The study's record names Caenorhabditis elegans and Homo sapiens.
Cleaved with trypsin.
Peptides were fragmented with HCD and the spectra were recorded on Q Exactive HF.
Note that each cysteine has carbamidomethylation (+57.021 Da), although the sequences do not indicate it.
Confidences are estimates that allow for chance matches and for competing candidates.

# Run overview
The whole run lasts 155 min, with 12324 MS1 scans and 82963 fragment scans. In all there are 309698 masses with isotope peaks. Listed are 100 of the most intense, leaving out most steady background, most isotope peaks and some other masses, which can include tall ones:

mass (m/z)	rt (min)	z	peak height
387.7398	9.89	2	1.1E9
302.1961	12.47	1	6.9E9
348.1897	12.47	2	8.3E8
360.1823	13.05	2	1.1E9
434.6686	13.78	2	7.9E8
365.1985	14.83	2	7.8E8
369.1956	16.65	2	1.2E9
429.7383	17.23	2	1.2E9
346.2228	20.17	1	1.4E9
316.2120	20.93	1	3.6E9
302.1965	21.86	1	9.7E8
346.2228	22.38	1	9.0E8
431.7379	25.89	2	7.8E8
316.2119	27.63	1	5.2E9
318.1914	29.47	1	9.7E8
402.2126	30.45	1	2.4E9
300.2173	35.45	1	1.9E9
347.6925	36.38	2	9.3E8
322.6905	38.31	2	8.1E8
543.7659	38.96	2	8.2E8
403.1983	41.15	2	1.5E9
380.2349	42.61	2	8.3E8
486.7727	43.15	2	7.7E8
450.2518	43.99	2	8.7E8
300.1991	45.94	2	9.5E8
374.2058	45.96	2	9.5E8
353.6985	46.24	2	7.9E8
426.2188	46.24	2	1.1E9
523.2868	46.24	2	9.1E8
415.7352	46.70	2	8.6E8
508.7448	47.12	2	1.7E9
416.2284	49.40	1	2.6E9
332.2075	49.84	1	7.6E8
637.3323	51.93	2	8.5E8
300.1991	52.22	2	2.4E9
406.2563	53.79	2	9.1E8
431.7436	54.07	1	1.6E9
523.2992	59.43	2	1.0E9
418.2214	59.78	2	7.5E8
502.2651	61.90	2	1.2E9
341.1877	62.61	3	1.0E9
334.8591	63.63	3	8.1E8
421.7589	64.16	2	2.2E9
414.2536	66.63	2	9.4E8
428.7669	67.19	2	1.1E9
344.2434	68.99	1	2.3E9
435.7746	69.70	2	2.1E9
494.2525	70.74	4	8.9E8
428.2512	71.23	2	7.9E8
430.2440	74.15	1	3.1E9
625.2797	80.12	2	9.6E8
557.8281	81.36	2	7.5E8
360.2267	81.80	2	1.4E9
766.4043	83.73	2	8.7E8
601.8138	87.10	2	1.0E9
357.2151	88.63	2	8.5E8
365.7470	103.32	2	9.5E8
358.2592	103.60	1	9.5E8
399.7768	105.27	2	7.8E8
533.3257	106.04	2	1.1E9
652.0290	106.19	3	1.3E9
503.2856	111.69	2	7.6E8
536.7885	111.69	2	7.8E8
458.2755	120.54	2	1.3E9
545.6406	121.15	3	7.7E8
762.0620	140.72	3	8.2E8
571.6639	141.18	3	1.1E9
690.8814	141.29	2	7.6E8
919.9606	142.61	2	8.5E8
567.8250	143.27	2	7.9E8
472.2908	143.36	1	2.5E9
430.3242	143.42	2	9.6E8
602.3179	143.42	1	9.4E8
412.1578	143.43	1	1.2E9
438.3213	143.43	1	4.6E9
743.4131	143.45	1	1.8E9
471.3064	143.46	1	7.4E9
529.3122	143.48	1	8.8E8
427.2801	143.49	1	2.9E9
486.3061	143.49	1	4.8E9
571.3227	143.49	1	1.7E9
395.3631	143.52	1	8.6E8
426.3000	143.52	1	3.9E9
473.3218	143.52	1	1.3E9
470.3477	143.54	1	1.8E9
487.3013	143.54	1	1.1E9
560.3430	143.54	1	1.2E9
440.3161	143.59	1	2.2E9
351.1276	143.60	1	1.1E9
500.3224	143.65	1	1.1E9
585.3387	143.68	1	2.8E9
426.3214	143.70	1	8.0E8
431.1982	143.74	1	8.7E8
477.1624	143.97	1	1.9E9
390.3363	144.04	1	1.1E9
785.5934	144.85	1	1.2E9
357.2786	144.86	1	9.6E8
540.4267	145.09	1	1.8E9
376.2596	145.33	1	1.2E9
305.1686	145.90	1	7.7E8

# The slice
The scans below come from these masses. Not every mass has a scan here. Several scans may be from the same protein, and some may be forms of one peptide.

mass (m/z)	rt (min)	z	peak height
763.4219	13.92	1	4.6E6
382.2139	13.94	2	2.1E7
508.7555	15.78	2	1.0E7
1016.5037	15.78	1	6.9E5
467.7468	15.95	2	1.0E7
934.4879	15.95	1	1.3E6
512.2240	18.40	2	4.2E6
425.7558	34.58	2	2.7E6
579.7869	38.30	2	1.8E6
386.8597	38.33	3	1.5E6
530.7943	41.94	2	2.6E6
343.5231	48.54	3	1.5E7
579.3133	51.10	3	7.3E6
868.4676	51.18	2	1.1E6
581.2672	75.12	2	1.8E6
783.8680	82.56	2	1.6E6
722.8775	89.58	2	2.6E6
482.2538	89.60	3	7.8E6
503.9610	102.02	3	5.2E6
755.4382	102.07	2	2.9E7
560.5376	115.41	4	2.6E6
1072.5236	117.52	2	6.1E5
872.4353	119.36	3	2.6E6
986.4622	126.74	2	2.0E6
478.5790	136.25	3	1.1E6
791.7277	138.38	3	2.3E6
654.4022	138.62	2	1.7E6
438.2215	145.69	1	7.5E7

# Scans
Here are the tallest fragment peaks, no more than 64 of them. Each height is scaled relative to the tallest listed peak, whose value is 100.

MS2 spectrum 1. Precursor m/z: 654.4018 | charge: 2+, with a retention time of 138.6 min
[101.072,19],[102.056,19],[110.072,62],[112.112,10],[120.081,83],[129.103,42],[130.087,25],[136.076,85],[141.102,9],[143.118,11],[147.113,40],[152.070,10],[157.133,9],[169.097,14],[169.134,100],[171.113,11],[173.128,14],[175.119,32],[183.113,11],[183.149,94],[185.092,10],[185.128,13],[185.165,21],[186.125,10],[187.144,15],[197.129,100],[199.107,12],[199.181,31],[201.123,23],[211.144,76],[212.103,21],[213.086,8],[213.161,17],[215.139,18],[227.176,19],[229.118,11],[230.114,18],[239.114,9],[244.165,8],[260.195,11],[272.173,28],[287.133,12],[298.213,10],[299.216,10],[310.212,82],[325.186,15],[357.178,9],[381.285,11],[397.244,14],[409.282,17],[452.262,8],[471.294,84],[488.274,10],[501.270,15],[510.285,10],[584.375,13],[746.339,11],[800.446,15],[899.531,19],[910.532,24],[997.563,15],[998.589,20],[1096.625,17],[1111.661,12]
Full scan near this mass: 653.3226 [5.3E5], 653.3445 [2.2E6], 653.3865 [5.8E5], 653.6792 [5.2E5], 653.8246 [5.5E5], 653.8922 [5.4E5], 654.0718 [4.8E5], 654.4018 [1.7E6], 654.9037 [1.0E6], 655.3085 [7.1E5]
Candidate peptides:
- PVLVVTDIPNLK: 99%
Fragment matches: 197.129 (b2) | 169.134 (a2) | 471.294 (y4) | 310.212 (b3) | 129.103 (y1-18) | 147.113 (y1) | 130.087 (y1-17) | 998.589 (y9) | 899.531 (y8) | 409.282 (b4) | 800.446 (y7) | 325.186 (int(IPN)) | 584.375 (y5) | 1111.661 (y10) | 260.195 (y2) | 381.285 (a4)

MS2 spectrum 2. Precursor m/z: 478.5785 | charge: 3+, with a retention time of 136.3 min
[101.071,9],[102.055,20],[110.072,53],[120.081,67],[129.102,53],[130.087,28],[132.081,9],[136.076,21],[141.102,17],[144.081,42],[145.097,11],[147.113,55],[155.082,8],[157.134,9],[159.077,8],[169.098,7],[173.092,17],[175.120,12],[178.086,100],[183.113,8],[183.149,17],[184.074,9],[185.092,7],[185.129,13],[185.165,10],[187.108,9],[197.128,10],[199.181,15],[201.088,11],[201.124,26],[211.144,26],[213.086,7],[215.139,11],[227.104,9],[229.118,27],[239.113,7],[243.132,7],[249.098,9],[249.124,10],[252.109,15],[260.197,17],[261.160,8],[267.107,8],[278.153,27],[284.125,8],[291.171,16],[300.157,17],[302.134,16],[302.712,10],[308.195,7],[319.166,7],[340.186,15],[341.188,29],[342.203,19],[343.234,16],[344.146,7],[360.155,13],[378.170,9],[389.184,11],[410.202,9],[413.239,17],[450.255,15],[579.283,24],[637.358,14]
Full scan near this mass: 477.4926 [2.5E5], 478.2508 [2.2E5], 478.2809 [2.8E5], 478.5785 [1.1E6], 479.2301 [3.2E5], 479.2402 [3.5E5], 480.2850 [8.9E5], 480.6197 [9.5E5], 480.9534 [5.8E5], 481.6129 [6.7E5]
Candidate peptides: no reliable match

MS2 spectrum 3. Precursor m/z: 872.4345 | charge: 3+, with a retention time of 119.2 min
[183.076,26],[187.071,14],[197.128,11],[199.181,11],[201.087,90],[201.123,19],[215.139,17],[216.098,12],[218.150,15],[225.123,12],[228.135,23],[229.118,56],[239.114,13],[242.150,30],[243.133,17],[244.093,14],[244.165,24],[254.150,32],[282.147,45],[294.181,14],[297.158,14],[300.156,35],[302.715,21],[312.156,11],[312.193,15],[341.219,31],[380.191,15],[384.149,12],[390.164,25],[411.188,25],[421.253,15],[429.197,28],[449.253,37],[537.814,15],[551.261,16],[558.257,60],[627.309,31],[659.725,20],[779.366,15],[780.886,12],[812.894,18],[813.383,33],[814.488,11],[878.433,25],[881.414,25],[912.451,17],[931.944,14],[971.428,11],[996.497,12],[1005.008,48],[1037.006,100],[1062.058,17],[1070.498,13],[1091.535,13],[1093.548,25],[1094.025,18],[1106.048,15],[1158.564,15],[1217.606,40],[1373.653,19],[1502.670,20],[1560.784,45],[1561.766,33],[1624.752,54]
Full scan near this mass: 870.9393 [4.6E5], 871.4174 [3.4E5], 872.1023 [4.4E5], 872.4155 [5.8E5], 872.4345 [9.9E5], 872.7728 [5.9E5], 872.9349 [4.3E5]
Candidate peptides:
- EAVELPLTHPEYYEEM[+15.9949]GIRPPK as its M+1 isotope: 90%
Fragment matches: 1037.006 (y17^2+) | 201.087 (b2) | 1624.752 (y13) | 1005.008 (y17-64^2+) | 282.147 (b3-18) | 1217.606 (y10-18) | 449.253 (int(PLTH)) | 300.156 (b3) | 341.219 (y3) | 429.197 (b4) | 183.076 (b2-18) | 881.414 (y14^2+) | 411.188 (b4-18) | 1093.548 (y18^2+) | 390.164 (int(PEY)) | 244.165 (y2) | 812.894 (y13^2+) | 312.193 (int(PLT)) | 931.944 (y15^2+) | 294.181 (int(PLT-18)) | 780.886 (y13-64^2+)

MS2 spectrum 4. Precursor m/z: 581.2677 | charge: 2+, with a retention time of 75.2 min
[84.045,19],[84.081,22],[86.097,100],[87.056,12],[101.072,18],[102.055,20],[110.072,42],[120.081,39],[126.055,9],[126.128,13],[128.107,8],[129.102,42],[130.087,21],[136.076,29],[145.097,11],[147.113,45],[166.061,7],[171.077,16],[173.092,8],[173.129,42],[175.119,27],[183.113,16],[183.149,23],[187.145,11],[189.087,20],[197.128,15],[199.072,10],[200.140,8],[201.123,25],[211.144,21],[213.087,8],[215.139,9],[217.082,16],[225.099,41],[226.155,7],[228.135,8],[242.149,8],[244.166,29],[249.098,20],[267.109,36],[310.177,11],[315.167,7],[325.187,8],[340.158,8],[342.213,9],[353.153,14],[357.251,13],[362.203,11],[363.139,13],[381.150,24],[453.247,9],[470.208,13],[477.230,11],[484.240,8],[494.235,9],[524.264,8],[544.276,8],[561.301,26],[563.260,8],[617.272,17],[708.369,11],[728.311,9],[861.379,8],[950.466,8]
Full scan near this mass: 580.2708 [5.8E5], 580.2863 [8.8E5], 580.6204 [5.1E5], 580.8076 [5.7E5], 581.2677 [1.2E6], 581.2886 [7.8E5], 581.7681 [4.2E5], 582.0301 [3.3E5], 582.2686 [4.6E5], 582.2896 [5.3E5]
Candidate peptides:
- ESSLQFCYK: 99%
Fragment matches: 86.097 (imm L/I) | 147.113 (y1) | 129.102 (y1-18) | 120.081 (imm F) | 136.076 (imm Y) | 84.081 (imm K-17) | 130.087 (y1-17) | 189.087 (a2) | 102.055 (a1) | 84.045 (imm E-18) | 101.072 (imm Q) | 617.272 (y4) | 217.082 (b2) | 470.208 (y3) | 310.177 (y2) | 199.072 (b2-18) | 728.311 (y5-17)

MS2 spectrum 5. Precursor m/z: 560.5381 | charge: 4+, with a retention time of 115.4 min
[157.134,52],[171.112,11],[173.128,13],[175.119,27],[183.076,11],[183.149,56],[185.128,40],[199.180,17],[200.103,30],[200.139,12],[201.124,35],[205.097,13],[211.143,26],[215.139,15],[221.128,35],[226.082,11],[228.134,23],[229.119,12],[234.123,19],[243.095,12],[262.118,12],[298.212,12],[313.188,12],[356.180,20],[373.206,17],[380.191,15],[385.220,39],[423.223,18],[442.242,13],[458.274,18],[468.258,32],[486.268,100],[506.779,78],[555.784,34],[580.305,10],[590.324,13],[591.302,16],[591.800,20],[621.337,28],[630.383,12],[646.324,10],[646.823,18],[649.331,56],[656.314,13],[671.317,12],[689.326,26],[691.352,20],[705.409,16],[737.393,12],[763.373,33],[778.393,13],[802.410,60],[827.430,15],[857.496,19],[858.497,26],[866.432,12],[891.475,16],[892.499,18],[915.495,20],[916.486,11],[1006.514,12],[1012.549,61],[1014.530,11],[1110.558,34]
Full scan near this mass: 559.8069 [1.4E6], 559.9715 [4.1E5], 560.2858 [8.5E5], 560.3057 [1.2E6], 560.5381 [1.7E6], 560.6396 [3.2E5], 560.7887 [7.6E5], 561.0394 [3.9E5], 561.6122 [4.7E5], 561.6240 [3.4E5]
Candidate peptides:
- RVETYNQSTFPIIEHFEK as its M+1 isotope: 99%
Fragment matches: 486.268 (b4) | 506.779 (y8^2+) | 1012.549 (y8) | 802.410 (y6) | 649.331 (b5) | 385.220 (b3) | 555.784 (precursor-18^4+) | 763.373 (b6) | 468.258 (b4-18) | 621.337 (a5) | 689.326 (y5) | 915.495 (y7) | 423.223 (y3) | 458.274 (a4) | 380.191 (int(IEH)) | 671.317 (y5-18) | 737.393 (int(PIIEHF))

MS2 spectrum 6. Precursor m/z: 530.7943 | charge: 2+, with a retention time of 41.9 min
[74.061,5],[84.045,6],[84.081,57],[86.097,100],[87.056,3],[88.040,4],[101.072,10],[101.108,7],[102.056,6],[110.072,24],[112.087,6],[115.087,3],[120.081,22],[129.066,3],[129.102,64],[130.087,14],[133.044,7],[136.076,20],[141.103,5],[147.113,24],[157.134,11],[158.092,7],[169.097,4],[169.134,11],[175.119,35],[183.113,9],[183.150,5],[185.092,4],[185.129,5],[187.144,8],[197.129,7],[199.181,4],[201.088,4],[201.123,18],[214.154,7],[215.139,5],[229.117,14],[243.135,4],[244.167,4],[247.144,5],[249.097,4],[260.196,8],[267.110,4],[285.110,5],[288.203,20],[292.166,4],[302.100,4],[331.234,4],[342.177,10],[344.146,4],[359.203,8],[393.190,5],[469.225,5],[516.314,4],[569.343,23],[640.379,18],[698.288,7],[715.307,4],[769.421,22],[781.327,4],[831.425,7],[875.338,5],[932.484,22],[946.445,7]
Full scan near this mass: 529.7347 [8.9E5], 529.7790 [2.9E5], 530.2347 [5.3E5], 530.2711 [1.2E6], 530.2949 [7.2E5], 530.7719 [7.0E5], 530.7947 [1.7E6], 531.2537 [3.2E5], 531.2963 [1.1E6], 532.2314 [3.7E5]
Candidate peptides:
- KYEAPIPSR: 99%
Fragment matches: 86.097 (imm L/I) | 84.081 (imm K-17) | 175.119 (y1) | 569.343 (y5) | 769.421 (y7) | 932.484 (y8) | 136.076 (imm Y) | 640.379 (y6) | 342.177 (y3-17) | 359.203 (y3) | 101.108 (a1) | 158.092 (y1-17) | 84.045 (imm E-18) | 102.056 (imm E) | 112.087 (imm R-17) | 292.166 (b2)
Probably mixed in: LDDAENAALK/2 at m/z 530.27, with 147.113 (y1) | 229.117 (b2) | 260.196 (y2) | 331.234 (y3) | 344.146 (b3) | 516.314 (y5) | 831.425 (y8) | 946.445 (y9)

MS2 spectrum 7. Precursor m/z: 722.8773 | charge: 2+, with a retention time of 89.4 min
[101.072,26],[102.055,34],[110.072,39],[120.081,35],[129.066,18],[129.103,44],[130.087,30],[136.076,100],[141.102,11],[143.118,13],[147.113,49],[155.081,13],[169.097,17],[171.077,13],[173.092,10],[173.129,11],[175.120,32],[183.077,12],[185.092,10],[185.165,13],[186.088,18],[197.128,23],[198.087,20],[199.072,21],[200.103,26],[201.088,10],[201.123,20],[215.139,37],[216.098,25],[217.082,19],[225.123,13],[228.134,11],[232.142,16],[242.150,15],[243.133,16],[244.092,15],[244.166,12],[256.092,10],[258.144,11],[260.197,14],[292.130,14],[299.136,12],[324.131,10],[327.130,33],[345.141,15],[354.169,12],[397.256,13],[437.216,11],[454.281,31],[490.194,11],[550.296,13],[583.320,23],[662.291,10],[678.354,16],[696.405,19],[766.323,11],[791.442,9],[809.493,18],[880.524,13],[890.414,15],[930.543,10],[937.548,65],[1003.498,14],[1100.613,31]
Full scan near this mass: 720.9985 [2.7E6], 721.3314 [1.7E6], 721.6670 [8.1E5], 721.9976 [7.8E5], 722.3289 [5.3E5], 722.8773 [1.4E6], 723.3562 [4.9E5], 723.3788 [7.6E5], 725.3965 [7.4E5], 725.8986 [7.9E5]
Candidate peptides:
- AGSEYGALIEGHIK: 99%
Fragment matches: 136.076 (imm Y) | 937.548 (y9) | 147.113 (y1) | 129.103 (y1-18) | 110.072 (imm H) | 215.139 (int(IE-28)) | 102.055 (imm E) | 327.130 (b4-18) | 1100.613 (y10) | 454.281 (y4) | 130.087 (y1-17) | 101.072 (a2) | 216.098 (b3) | 583.320 (y5) | 199.072 (int(SE-18)) | 198.087 (b3-18) | 217.082 (int(SE)) | 696.405 (y6) | 129.066 (b2) | 809.493 (y7) | 678.354 (y13-18^2+) | 243.133 (int(IE)) | 242.150 (int(GAL)) | 345.141 (b4) | 260.197 (y2) | 292.130 (int(YGA)) | 225.123 (int(IE-18)) | 880.524 (y8) | 397.256 (y3) | 437.216 (int(IEGH)) | 490.194 (b5-18) | 324.131 (int(EGH))

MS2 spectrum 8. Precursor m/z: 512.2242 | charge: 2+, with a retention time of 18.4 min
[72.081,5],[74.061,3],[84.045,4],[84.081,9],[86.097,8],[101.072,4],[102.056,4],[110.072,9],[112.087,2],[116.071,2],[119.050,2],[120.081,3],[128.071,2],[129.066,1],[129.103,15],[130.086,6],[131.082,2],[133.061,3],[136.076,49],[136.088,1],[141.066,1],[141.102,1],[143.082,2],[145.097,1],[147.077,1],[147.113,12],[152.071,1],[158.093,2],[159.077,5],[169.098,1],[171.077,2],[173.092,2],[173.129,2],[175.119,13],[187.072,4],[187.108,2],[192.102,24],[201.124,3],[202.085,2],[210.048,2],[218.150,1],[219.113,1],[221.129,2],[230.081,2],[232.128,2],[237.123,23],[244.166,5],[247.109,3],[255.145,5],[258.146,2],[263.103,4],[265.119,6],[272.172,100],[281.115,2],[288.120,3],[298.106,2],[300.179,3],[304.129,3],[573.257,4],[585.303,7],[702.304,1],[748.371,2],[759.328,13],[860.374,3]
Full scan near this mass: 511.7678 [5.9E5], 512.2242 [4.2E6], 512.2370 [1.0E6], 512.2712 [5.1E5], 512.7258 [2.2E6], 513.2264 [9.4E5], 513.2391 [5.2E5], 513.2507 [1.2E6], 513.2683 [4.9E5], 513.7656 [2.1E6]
Candidate peptides:
- YTGEADDPR: 99%
Fragment matches: 272.172 (y2) | 136.076 (imm Y) | 237.123 (a2) | 175.119 (y1) | 759.328 (y7) | 265.119 (b2) | 159.077 (int(TG)) | 255.145 (y2-17) | 102.056 (imm E) | 573.257 (y5) | 84.045 (imm E-18) | 187.072 (int(GE)) | 304.129 (b3-18) | 860.374 (y8) | 247.109 (b2-18) | 74.061 (imm T) | 288.120 (int(TGE)) | 112.087 (imm R-17) | 131.082 (int(TG-28)) | 158.093 (y1-17) | 702.304 (y6) | 141.066 (int(TG-18))

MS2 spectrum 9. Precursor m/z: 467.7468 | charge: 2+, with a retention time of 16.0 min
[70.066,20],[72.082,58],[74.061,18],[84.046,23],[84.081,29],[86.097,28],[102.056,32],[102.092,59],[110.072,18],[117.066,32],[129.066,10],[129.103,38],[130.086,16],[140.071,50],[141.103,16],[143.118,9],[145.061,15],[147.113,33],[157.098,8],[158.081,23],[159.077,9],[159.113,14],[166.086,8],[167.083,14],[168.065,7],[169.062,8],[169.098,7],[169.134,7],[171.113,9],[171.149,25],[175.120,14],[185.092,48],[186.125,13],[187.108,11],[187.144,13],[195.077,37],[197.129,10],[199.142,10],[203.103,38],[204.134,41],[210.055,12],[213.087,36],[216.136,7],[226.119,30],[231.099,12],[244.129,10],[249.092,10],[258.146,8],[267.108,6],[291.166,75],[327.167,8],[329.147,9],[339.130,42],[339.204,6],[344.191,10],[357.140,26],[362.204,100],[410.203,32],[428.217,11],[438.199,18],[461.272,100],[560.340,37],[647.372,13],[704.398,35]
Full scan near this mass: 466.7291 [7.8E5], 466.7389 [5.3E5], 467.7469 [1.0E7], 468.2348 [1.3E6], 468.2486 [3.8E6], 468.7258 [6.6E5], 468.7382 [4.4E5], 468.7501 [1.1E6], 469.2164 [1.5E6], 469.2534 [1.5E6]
Candidate peptides:
- ETGSVVASGK: 99%
Fragment matches: 461.272 (y5) | 362.204 (y4) | 291.166 (y3) | 72.082 (imm V) | 204.134 (y2) | 203.103 (a2) | 129.103 (y1-18) | 560.340 (y6) | 213.087 (b2-18) | 704.398 (y8) | 147.113 (y1) | 102.056 (a1) | 117.066 (int(GS-28)) | 226.119 (int(GSV-18)) | 84.081 (imm K-17) | 357.140 (b4-18) | 171.149 (int(VV-28)) | 84.046 (imm E-18) | 74.061 (imm T) | 130.086 (y1-17) | 145.061 (int(GS)) | 647.372 (y7) | 186.125 (y2-18) | 231.099 (b2) | 187.108 (y2-17) | 244.129 (int(GSV)) | 344.191 (y4-18) | 199.142 (int(VV)) | 171.113 (int(VA)) | 159.077 (int(TG)) | 143.118 (int(VA-28)) | 258.146 (int(VAS))

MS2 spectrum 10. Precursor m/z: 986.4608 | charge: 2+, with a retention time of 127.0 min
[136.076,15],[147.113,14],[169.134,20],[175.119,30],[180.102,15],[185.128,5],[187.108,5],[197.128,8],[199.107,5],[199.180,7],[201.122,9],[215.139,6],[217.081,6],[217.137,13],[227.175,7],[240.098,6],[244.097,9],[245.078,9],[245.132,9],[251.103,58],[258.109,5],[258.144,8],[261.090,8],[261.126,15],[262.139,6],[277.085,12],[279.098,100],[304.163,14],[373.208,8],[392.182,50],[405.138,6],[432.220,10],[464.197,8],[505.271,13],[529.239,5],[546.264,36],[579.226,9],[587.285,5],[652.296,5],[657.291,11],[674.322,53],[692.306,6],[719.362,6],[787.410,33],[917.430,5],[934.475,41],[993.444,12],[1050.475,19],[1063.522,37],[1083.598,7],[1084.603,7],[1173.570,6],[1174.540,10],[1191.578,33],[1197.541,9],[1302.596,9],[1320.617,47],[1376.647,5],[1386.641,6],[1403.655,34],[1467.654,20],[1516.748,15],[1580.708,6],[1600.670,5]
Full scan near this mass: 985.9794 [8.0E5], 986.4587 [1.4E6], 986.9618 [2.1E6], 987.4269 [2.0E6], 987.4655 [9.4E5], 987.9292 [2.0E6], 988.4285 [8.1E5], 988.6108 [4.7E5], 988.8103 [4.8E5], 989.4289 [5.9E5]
Candidate peptides:
- DYLLM[+15.9949]EQEFIQNQER: 99%
Fragment matches: 279.098 (b2) | 251.103 (a2) | 674.322 (y5) | 392.182 (b3) | 1320.617 (y10) | 934.475 (y7) | 1063.522 (y8) | 546.264 (y4) | 1403.655 (y11-64) | 1191.578 (y9) | 787.410 (y6) | 175.119 (y1) | 1467.654 (y11) | 1516.748 (y12-64) | 261.126 (int(LM[+15.9949])) | 136.076 (imm Y) | 304.163 (y2) | 505.271 (b4) | 277.085 (int(M[+15.9949]E)) | 657.291 (y5-17) | 432.220 (y3) | 1174.540 (y9-17) | 261.090 (b2-18) | 227.175 (int(LL)) | 199.180 (int(LL-28)) | 1173.570 (y9-18) | 240.098 (int(EQ-18)) | 529.239 (y4-17) | 258.109 (int(EQ)) | 587.285 (y9-18^2+) | 652.296 (b5)
Probably mixed in: LMESDNSFGPGFLDSDDK/2 at m/z 987.43, with 147.113 (y1) | 245.132 (b2) | 262.139 (y2) | 464.197 (y4) | 579.226 (y5) | 692.306 (y6) | 1050.475 (y10) | 1197.541 (y11) | 1600.670 (y15)

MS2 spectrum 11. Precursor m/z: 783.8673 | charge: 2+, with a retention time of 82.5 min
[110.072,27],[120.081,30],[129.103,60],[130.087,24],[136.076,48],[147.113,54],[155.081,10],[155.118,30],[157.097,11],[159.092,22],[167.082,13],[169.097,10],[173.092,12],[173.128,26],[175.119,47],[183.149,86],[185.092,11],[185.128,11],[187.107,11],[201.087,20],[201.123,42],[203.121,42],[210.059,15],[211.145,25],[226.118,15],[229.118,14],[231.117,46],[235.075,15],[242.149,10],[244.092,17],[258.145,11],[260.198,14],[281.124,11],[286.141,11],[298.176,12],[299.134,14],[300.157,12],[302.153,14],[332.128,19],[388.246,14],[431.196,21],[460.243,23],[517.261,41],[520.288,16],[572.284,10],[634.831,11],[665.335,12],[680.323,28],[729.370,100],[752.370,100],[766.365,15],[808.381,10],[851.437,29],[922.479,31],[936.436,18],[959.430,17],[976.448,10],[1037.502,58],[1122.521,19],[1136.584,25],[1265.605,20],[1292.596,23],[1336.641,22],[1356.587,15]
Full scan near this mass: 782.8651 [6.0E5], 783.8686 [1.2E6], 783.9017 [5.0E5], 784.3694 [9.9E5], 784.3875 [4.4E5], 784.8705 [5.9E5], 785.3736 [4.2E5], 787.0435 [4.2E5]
Candidate peptides:
- PLSM[+15.9949]WQQYGPSEK: 99%
Fragment matches: 183.149 (a2) | 129.103 (y1-18) | 147.113 (y1) | 136.076 (imm Y) | 517.261 (y5) | 680.323 (y6) | 211.145 (b2) | 130.087 (y1-17) | 1292.596 (y11-64) | 460.243 (y4) | 159.092 (imm W) | 1122.521 (y9) | 936.436 (y8) | 1356.587 (y11) | 298.176 (b3) | 258.145 (y2-18) | 808.381 (y7)

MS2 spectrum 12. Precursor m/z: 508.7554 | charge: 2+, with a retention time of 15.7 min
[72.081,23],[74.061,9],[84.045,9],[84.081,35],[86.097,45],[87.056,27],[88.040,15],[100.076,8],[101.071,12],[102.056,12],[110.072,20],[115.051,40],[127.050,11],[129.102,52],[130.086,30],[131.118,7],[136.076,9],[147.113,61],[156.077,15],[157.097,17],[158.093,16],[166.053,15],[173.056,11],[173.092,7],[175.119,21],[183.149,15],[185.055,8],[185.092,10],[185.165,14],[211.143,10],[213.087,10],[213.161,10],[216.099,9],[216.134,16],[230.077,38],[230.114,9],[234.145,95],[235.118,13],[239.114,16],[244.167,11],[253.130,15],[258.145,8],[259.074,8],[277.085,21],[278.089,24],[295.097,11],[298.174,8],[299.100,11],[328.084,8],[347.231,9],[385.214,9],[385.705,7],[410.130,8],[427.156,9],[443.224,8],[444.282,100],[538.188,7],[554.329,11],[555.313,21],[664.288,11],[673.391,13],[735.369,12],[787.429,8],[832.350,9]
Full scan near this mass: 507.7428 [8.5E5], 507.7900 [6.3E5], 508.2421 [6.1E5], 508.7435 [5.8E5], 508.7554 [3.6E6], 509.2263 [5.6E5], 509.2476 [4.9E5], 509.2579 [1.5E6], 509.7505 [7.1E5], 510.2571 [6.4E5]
Candidate peptides:
- GGDNTQPISK: 99%
Fragment matches: 444.282 (y4) | 234.145 (y2) | 147.113 (y1) | 129.102 (y1-18) | 86.097 (imm L/I) | 115.051 (b2) | 230.077 (b3) | 84.081 (imm K-17) | 130.086 (y1-17) | 87.056 (a2) | 555.313 (y5-17) | 216.134 (y2-18) | 88.040 (imm D) | 183.149 (int(PI-28)) | 673.391 (y6) | 101.071 (imm Q) | 554.329 (y5-18) | 173.056 (int(GD)) | 211.143 (int(PI)) | 347.231 (y3) | 84.045 (imm Q-17) | 427.156 (b5-18) | 230.114 (int(TQ)) | 216.099 (int(NT)) | 385.214 (y7-18^2+) | 74.061 (imm T) | 298.174 (int(PIS)) | 443.224 (y8-17^2+) | 787.429 (y7) | 385.705 (y7-17^2+)

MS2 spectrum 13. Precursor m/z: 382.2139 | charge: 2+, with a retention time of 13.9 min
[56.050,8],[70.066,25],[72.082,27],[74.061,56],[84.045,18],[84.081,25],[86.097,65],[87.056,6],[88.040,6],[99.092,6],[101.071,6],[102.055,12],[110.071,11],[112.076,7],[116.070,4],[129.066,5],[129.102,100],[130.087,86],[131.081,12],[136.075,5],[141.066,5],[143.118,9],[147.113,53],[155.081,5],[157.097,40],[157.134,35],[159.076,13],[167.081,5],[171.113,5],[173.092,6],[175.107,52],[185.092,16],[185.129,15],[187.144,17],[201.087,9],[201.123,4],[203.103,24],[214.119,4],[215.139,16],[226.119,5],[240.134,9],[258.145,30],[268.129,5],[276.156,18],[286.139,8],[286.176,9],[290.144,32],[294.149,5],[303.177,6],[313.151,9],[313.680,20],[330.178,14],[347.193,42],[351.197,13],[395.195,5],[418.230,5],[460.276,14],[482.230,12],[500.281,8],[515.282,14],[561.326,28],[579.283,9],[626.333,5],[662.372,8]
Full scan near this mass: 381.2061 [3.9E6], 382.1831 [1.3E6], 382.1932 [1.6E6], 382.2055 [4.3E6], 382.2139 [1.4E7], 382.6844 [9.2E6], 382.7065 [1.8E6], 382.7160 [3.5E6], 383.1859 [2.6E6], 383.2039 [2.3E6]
Candidate peptides:
- TTTIAEK: 98%
Fragment matches: 129.102 (y1-18) | 130.087 (y1-17) | 86.097 (imm L/I) | 74.061 (a1) | 147.113 (y1) | 175.107 (a2) | 347.193 (y3) | 157.134 (int(IA-28)) | 258.145 (y2-18) | 561.326 (y5) | 84.081 (imm K-17) | 203.103 (b2) | 84.045 (imm E-18) | 276.156 (y2) | 187.144 (int(TI-28)) | 185.092 (b2-18) | 215.139 (int(TI)) | 185.129 (int(IA)) | 460.276 (y4) | 102.055 (imm E) | 286.176 (int(TIA)) | 201.087 (int(AE)) | 286.139 (b3-18) | 662.372 (y6) | 173.092 (int(AE-28))

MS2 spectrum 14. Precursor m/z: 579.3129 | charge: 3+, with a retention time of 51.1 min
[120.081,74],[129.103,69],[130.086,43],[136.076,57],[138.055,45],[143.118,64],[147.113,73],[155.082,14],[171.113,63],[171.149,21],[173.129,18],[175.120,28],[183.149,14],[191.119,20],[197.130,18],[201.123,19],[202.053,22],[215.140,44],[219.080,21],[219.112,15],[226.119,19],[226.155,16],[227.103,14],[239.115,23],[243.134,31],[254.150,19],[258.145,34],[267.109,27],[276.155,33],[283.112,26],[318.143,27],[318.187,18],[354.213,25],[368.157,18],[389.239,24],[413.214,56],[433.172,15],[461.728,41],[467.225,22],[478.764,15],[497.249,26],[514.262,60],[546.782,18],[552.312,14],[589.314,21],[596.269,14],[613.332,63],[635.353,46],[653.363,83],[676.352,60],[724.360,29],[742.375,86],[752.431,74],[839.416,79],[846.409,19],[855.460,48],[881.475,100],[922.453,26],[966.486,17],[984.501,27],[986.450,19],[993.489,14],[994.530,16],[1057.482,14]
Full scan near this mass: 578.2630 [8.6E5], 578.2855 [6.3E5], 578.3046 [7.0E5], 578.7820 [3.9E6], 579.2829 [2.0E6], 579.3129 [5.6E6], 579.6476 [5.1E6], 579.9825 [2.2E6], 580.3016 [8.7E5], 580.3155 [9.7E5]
Candidate peptides:
- KPQPTTVEIEVTHEK: 99%
Fragment matches: 881.475 (b8) | 742.375 (y6) | 653.363 (b6) | 752.431 (b7) | 147.113 (y1) | 129.103 (y1-18) | 613.332 (y5) | 514.262 (y4) | 413.214 (y3) | 855.460 (y7) | 635.353 (b6-18) | 215.140 (int(EI-28)) | 130.086 (y1-17) | 258.145 (y2-18) | 276.155 (y2) | 243.134 (int(EI)) | 724.360 (y6-18) | 267.109 (int(HE)) | 984.501 (y8) | 354.213 (b3) | 239.115 (int(TH)) | 467.225 (int(EVTH)) | 201.123 (int(TV)) | 226.119 (int(PQ)) | 368.157 (int(THE)) | 173.129 (int(TV-28)) | 966.486 (y8-18) | 226.155 (b2) | 552.312 (b5)

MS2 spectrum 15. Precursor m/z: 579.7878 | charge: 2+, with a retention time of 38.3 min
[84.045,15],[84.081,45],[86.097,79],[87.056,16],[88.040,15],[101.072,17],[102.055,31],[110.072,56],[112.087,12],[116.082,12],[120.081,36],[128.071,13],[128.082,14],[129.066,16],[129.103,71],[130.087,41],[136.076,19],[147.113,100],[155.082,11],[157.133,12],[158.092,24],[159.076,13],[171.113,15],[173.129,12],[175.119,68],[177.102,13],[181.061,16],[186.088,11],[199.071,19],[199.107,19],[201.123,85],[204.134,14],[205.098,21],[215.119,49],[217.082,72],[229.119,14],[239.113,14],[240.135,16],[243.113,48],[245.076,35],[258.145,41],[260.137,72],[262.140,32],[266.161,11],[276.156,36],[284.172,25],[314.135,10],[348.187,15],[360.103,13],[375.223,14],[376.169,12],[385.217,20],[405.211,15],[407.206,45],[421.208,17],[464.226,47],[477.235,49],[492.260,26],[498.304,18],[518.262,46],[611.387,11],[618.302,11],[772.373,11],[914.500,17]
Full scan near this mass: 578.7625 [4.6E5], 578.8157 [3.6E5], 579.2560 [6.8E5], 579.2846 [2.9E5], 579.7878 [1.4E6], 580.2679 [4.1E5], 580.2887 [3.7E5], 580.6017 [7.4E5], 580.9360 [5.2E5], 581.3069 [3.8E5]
Candidate peptides:
- DEDSTILTHK: 99%
Fragment matches: 147.113 (y1) | 86.097 (imm L/I) | 217.082 (a2) | 129.103 (y1-18) | 110.072 (imm H) | 84.081 (imm K-17) | 130.087 (y1-17) | 245.076 (b2) | 102.055 (imm E) | 284.172 (y2) | 385.217 (y3) | 498.304 (y4) | 914.500 (y8) | 84.045 (imm E-18) | 88.040 (a1) | 360.103 (b3) | 611.387 (y5) | 266.161 (y2-18)

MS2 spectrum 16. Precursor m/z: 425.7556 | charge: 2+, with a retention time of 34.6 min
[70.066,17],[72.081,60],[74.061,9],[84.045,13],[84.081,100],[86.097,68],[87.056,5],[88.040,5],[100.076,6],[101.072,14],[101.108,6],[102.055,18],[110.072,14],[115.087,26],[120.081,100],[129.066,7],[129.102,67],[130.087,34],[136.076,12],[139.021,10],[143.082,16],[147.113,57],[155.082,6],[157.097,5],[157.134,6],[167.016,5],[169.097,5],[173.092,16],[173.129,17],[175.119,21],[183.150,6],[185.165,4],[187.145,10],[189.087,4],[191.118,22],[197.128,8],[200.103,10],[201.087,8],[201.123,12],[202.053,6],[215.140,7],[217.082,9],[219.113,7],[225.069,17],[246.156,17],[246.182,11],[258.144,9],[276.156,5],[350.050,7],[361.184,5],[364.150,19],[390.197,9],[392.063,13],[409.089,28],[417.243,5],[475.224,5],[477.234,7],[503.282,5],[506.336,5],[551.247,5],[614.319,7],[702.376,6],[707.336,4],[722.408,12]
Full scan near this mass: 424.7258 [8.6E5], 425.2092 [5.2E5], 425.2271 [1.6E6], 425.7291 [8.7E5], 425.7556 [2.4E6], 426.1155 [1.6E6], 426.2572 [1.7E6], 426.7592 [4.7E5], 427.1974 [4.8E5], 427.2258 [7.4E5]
Candidate peptides:
- KSEFLVK: 98%
Fragment matches: 120.081 (imm F) | 84.081 (imm K-17) | 86.097 (imm L/I) | 129.102 (y1-18) | 72.081 (imm V) | 147.113 (y1) | 130.087 (y1-17) | 364.150 (int(SEF)) | 102.055 (imm E) | 84.045 (imm E-18) | 722.408 (y6) | 246.182 (y2) | 477.234 (int(SEFL)) | 101.108 (a1) | 417.243 (precursor-17^2+) | 475.224 (b4-17) | 506.336 (y4)

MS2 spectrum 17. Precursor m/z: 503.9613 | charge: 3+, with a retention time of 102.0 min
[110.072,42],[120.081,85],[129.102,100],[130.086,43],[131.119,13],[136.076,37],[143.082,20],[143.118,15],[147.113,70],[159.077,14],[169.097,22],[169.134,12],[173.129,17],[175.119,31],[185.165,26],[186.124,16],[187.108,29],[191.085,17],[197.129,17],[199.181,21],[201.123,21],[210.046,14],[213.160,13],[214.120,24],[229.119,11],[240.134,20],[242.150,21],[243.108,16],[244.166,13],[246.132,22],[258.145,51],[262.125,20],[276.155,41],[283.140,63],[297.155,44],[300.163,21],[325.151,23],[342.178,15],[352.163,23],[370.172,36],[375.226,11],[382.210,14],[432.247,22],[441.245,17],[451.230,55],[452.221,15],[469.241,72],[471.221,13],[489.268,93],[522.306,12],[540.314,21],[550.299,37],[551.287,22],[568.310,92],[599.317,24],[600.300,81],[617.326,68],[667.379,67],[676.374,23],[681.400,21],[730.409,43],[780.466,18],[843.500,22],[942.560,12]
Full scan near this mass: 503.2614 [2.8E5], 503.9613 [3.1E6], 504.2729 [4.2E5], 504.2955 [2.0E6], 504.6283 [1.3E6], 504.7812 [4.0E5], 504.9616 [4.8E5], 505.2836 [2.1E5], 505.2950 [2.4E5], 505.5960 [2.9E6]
Candidate peptides:
- VPANSVVLLQGGVEK: 98%
Fragment matches: 129.102 (y1-18) | 489.268 (y5) | 568.310 (b6) | 600.300 (y6-17) | 469.241 (b5) | 147.113 (y1) | 617.326 (y6) | 667.379 (b7) | 283.140 (int(PAN)) | 451.230 (b5-18) | 258.145 (y2-18) | 130.086 (y1-17) | 730.409 (y7) | 276.155 (y2) | 550.299 (b6-18) | 370.172 (int(PANS)) | 187.108 (int(SV)) | 185.165 (int(VL-28)) | 214.120 (int(GGV)) | 599.317 (y6-18) | 551.287 (b6-17) | 843.500 (y8) | 432.247 (y4) | 169.097 (int(PA)) | 242.150 (int(LQ)) | 540.314 (a6) | 300.163 (y6-18^2+) | 201.123 (int(VE-28)) | 780.466 (b8) | 197.129 (b2) | 441.245 (a5) | 243.108 (int(QGG)) | 342.178 (int(QGGV)) | 452.221 (b5-17) | 382.210 (b4) | 213.160 (int(VL)) | 169.134 (a2) | 942.560 (y9) | 229.119 (int(VE)) | 375.226 (y3)

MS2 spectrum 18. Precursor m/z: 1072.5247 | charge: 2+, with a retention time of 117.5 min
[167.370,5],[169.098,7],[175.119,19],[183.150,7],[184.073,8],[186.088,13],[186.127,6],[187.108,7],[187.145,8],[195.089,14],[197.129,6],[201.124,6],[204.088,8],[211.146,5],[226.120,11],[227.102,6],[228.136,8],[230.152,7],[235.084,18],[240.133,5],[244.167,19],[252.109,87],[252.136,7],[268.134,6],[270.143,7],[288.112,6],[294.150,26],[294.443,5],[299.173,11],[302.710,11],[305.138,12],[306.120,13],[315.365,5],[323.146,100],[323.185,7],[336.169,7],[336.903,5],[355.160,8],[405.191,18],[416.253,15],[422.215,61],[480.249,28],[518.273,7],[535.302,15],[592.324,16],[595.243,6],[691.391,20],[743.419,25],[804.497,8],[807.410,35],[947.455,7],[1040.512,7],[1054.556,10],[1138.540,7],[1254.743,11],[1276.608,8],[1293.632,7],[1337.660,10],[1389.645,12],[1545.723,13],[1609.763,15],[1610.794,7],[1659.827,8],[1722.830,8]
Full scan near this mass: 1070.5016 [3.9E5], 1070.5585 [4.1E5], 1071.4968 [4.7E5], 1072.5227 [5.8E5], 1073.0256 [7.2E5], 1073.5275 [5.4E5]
Candidate peptides:
- NHAVIGVLSDDTDPMVSVM[+15.9949]K: 90%
Fragment matches: 323.146 (b3) | 252.109 (b2) | 422.215 (b4) | 807.410 (y7) | 480.249 (y4) | 294.150 (y2) | 743.419 (y7-64) | 691.391 (b7) | 235.084 (b2-17) | 405.191 (b4-17) | 592.324 (b6) | 535.302 (b5) | 416.253 (y4-64) | 1609.763 (y15) | 306.120 (b3-17) | 305.138 (b3-18) | 1337.660 (b13) | 1722.830 (y16) | 518.273 (b5-17) | 169.098 (int(VS-18)) | 230.152 (y2-64) | 187.108 (int(VS)) | 201.124 (int(LS))

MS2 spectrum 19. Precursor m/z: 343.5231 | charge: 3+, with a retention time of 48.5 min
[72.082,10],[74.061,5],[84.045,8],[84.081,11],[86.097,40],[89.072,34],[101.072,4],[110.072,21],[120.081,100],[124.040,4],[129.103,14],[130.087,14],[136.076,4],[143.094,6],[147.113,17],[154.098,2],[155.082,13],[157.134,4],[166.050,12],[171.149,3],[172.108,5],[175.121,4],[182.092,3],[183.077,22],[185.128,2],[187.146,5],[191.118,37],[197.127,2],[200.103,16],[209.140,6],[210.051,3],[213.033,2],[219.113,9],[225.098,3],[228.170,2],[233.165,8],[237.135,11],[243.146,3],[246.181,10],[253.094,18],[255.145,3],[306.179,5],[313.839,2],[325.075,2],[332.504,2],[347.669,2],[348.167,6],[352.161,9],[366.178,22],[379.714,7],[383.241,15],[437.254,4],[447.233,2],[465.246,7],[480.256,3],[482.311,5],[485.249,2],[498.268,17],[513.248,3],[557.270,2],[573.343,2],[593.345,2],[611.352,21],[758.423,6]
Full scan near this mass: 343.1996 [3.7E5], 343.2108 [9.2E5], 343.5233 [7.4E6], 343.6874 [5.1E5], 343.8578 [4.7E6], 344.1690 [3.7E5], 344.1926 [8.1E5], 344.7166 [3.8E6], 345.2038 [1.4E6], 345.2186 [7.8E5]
Candidate peptides:
- TIPWLENR: 45%
Fragment matches: 86.097 (imm L/I) | 611.352 (b5) | 498.268 (b4) | 84.045 (imm E-18) | 74.061 (a1) | 187.146 (a2) | 175.121 (y1) | 480.256 (b4-18) | 593.345 (b5-18) | 197.127 (b2-18)

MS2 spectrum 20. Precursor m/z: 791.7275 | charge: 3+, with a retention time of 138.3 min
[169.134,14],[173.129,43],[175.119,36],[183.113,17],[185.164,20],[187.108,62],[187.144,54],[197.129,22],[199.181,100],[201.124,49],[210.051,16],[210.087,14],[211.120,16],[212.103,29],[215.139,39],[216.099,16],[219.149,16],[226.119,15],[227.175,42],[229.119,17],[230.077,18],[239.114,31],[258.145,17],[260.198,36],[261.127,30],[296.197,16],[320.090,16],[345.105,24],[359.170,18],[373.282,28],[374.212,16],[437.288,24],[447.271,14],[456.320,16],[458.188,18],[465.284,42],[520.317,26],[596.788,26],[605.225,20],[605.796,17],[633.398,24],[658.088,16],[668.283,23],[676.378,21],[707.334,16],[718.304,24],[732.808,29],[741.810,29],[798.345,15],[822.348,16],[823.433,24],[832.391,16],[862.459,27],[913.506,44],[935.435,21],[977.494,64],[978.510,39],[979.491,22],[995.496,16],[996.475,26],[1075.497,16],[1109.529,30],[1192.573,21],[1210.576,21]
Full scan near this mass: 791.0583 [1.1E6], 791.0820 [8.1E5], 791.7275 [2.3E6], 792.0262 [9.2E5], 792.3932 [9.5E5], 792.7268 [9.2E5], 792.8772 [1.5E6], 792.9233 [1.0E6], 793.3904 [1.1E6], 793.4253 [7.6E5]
Candidate peptides: none found

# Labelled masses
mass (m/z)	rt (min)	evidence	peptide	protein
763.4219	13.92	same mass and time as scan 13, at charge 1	TTTIAEK	Xaa-Pro dipeptidase (O44995)
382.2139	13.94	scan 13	TTTIAEK	Xaa-Pro dipeptidase (O44995)
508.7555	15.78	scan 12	GGDNTQPISK	K11H3.3
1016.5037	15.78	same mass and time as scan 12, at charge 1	GGDNTQPISK	K11H3.3
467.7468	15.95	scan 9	ETGSVVASGK	inx-5
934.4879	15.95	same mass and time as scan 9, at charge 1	ETGSVVASGK	inx-5
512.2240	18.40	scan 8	YTGEADDPR	Domain of unknown function DX domain-containing protein (O01600)
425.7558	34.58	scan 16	KSEFLVK	Xaa-Pro dipeptidase (O44995)
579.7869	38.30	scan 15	DEDSTILTHK	algn-1
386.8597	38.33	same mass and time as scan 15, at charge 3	DEDSTILTHK	algn-1
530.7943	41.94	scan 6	KYEAPIPSR	rpt-2
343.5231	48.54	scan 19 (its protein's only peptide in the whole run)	TIPWLENR (only a guess)	ACTN1 (or a close relative), if the peptide is right (rests on one peptide)
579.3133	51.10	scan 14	KPQPTTVEIEVTHEK	mboa-3
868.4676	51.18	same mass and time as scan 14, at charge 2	KPQPTTVEIEVTHEK	mboa-3
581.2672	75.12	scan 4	ESSLQFCYK	Domain of unknown function DX domain-containing protein (O01600)
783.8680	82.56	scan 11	PLSM[+15.9949]WQQYGPSEK	K11H3.3
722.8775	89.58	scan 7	AGSEYGALIEGHIK	C29F7.3
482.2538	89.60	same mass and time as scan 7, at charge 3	AGSEYGALIEGHIK	C29F7.3
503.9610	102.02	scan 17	VPANSVVLLQGGVEK	Xaa-Pro dipeptidase (O44995)
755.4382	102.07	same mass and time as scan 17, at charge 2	VPANSVVLLQGGVEK	Xaa-Pro dipeptidase (O44995)
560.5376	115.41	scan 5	RVETYNQSTFPIIEHFEK as its M+1 isotope	C29F7.3
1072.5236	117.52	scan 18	NHAVIGVLSDDTDPMVSVM[+15.9949]K	rpt-2
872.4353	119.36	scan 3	EAVELPLTHPEYYEEM[+15.9949]GIRPPK as its M+1 isotope	rpt-2
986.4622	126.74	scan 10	DYLLM[+15.9949]EQEFIQNQER	rpt-2
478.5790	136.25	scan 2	unknown	-
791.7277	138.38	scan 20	unknown	-
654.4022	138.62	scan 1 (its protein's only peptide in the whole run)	PVLVVTDIPNLK	nhr-154 (rests on one peptide)
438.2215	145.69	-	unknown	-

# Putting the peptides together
- Scans 3, 6, 10 and 18: 4 peptides of Probable 26S proteasome regulatory subunit 4 (rpt-2, O16368). These scans cover residues 27-35, 73-87, 159-178 and 202-223 of its 443 residues.
- Scans 4 and 8: 2 peptides of Domain of unknown function DX domain-containing protein (CELE_T10E9.4, O01600). These scans cover residues 118-126 and 211-219 of its 649 residues.
- Scans 5 and 7: 2 peptides of UMP-CMP kinase 1 (C29F7.3, O17622). These scans cover residues 44-57 and 144-161 of its 191 residues.
- Scans 11 and 12: 2 peptides of Putative tricarboxylate transport protein, mitochondrial (K11H3.3, P34519). These scans cover residues 12-24 and 211-220 of its 312 residues.
- Scans 13, 16 and 17: 3 peptides of Xaa-Pro dipeptidase (CELE_K12C11.1, O44995). These scans cover residues 32-46, 126-132 and 429-435 of its 498 residues.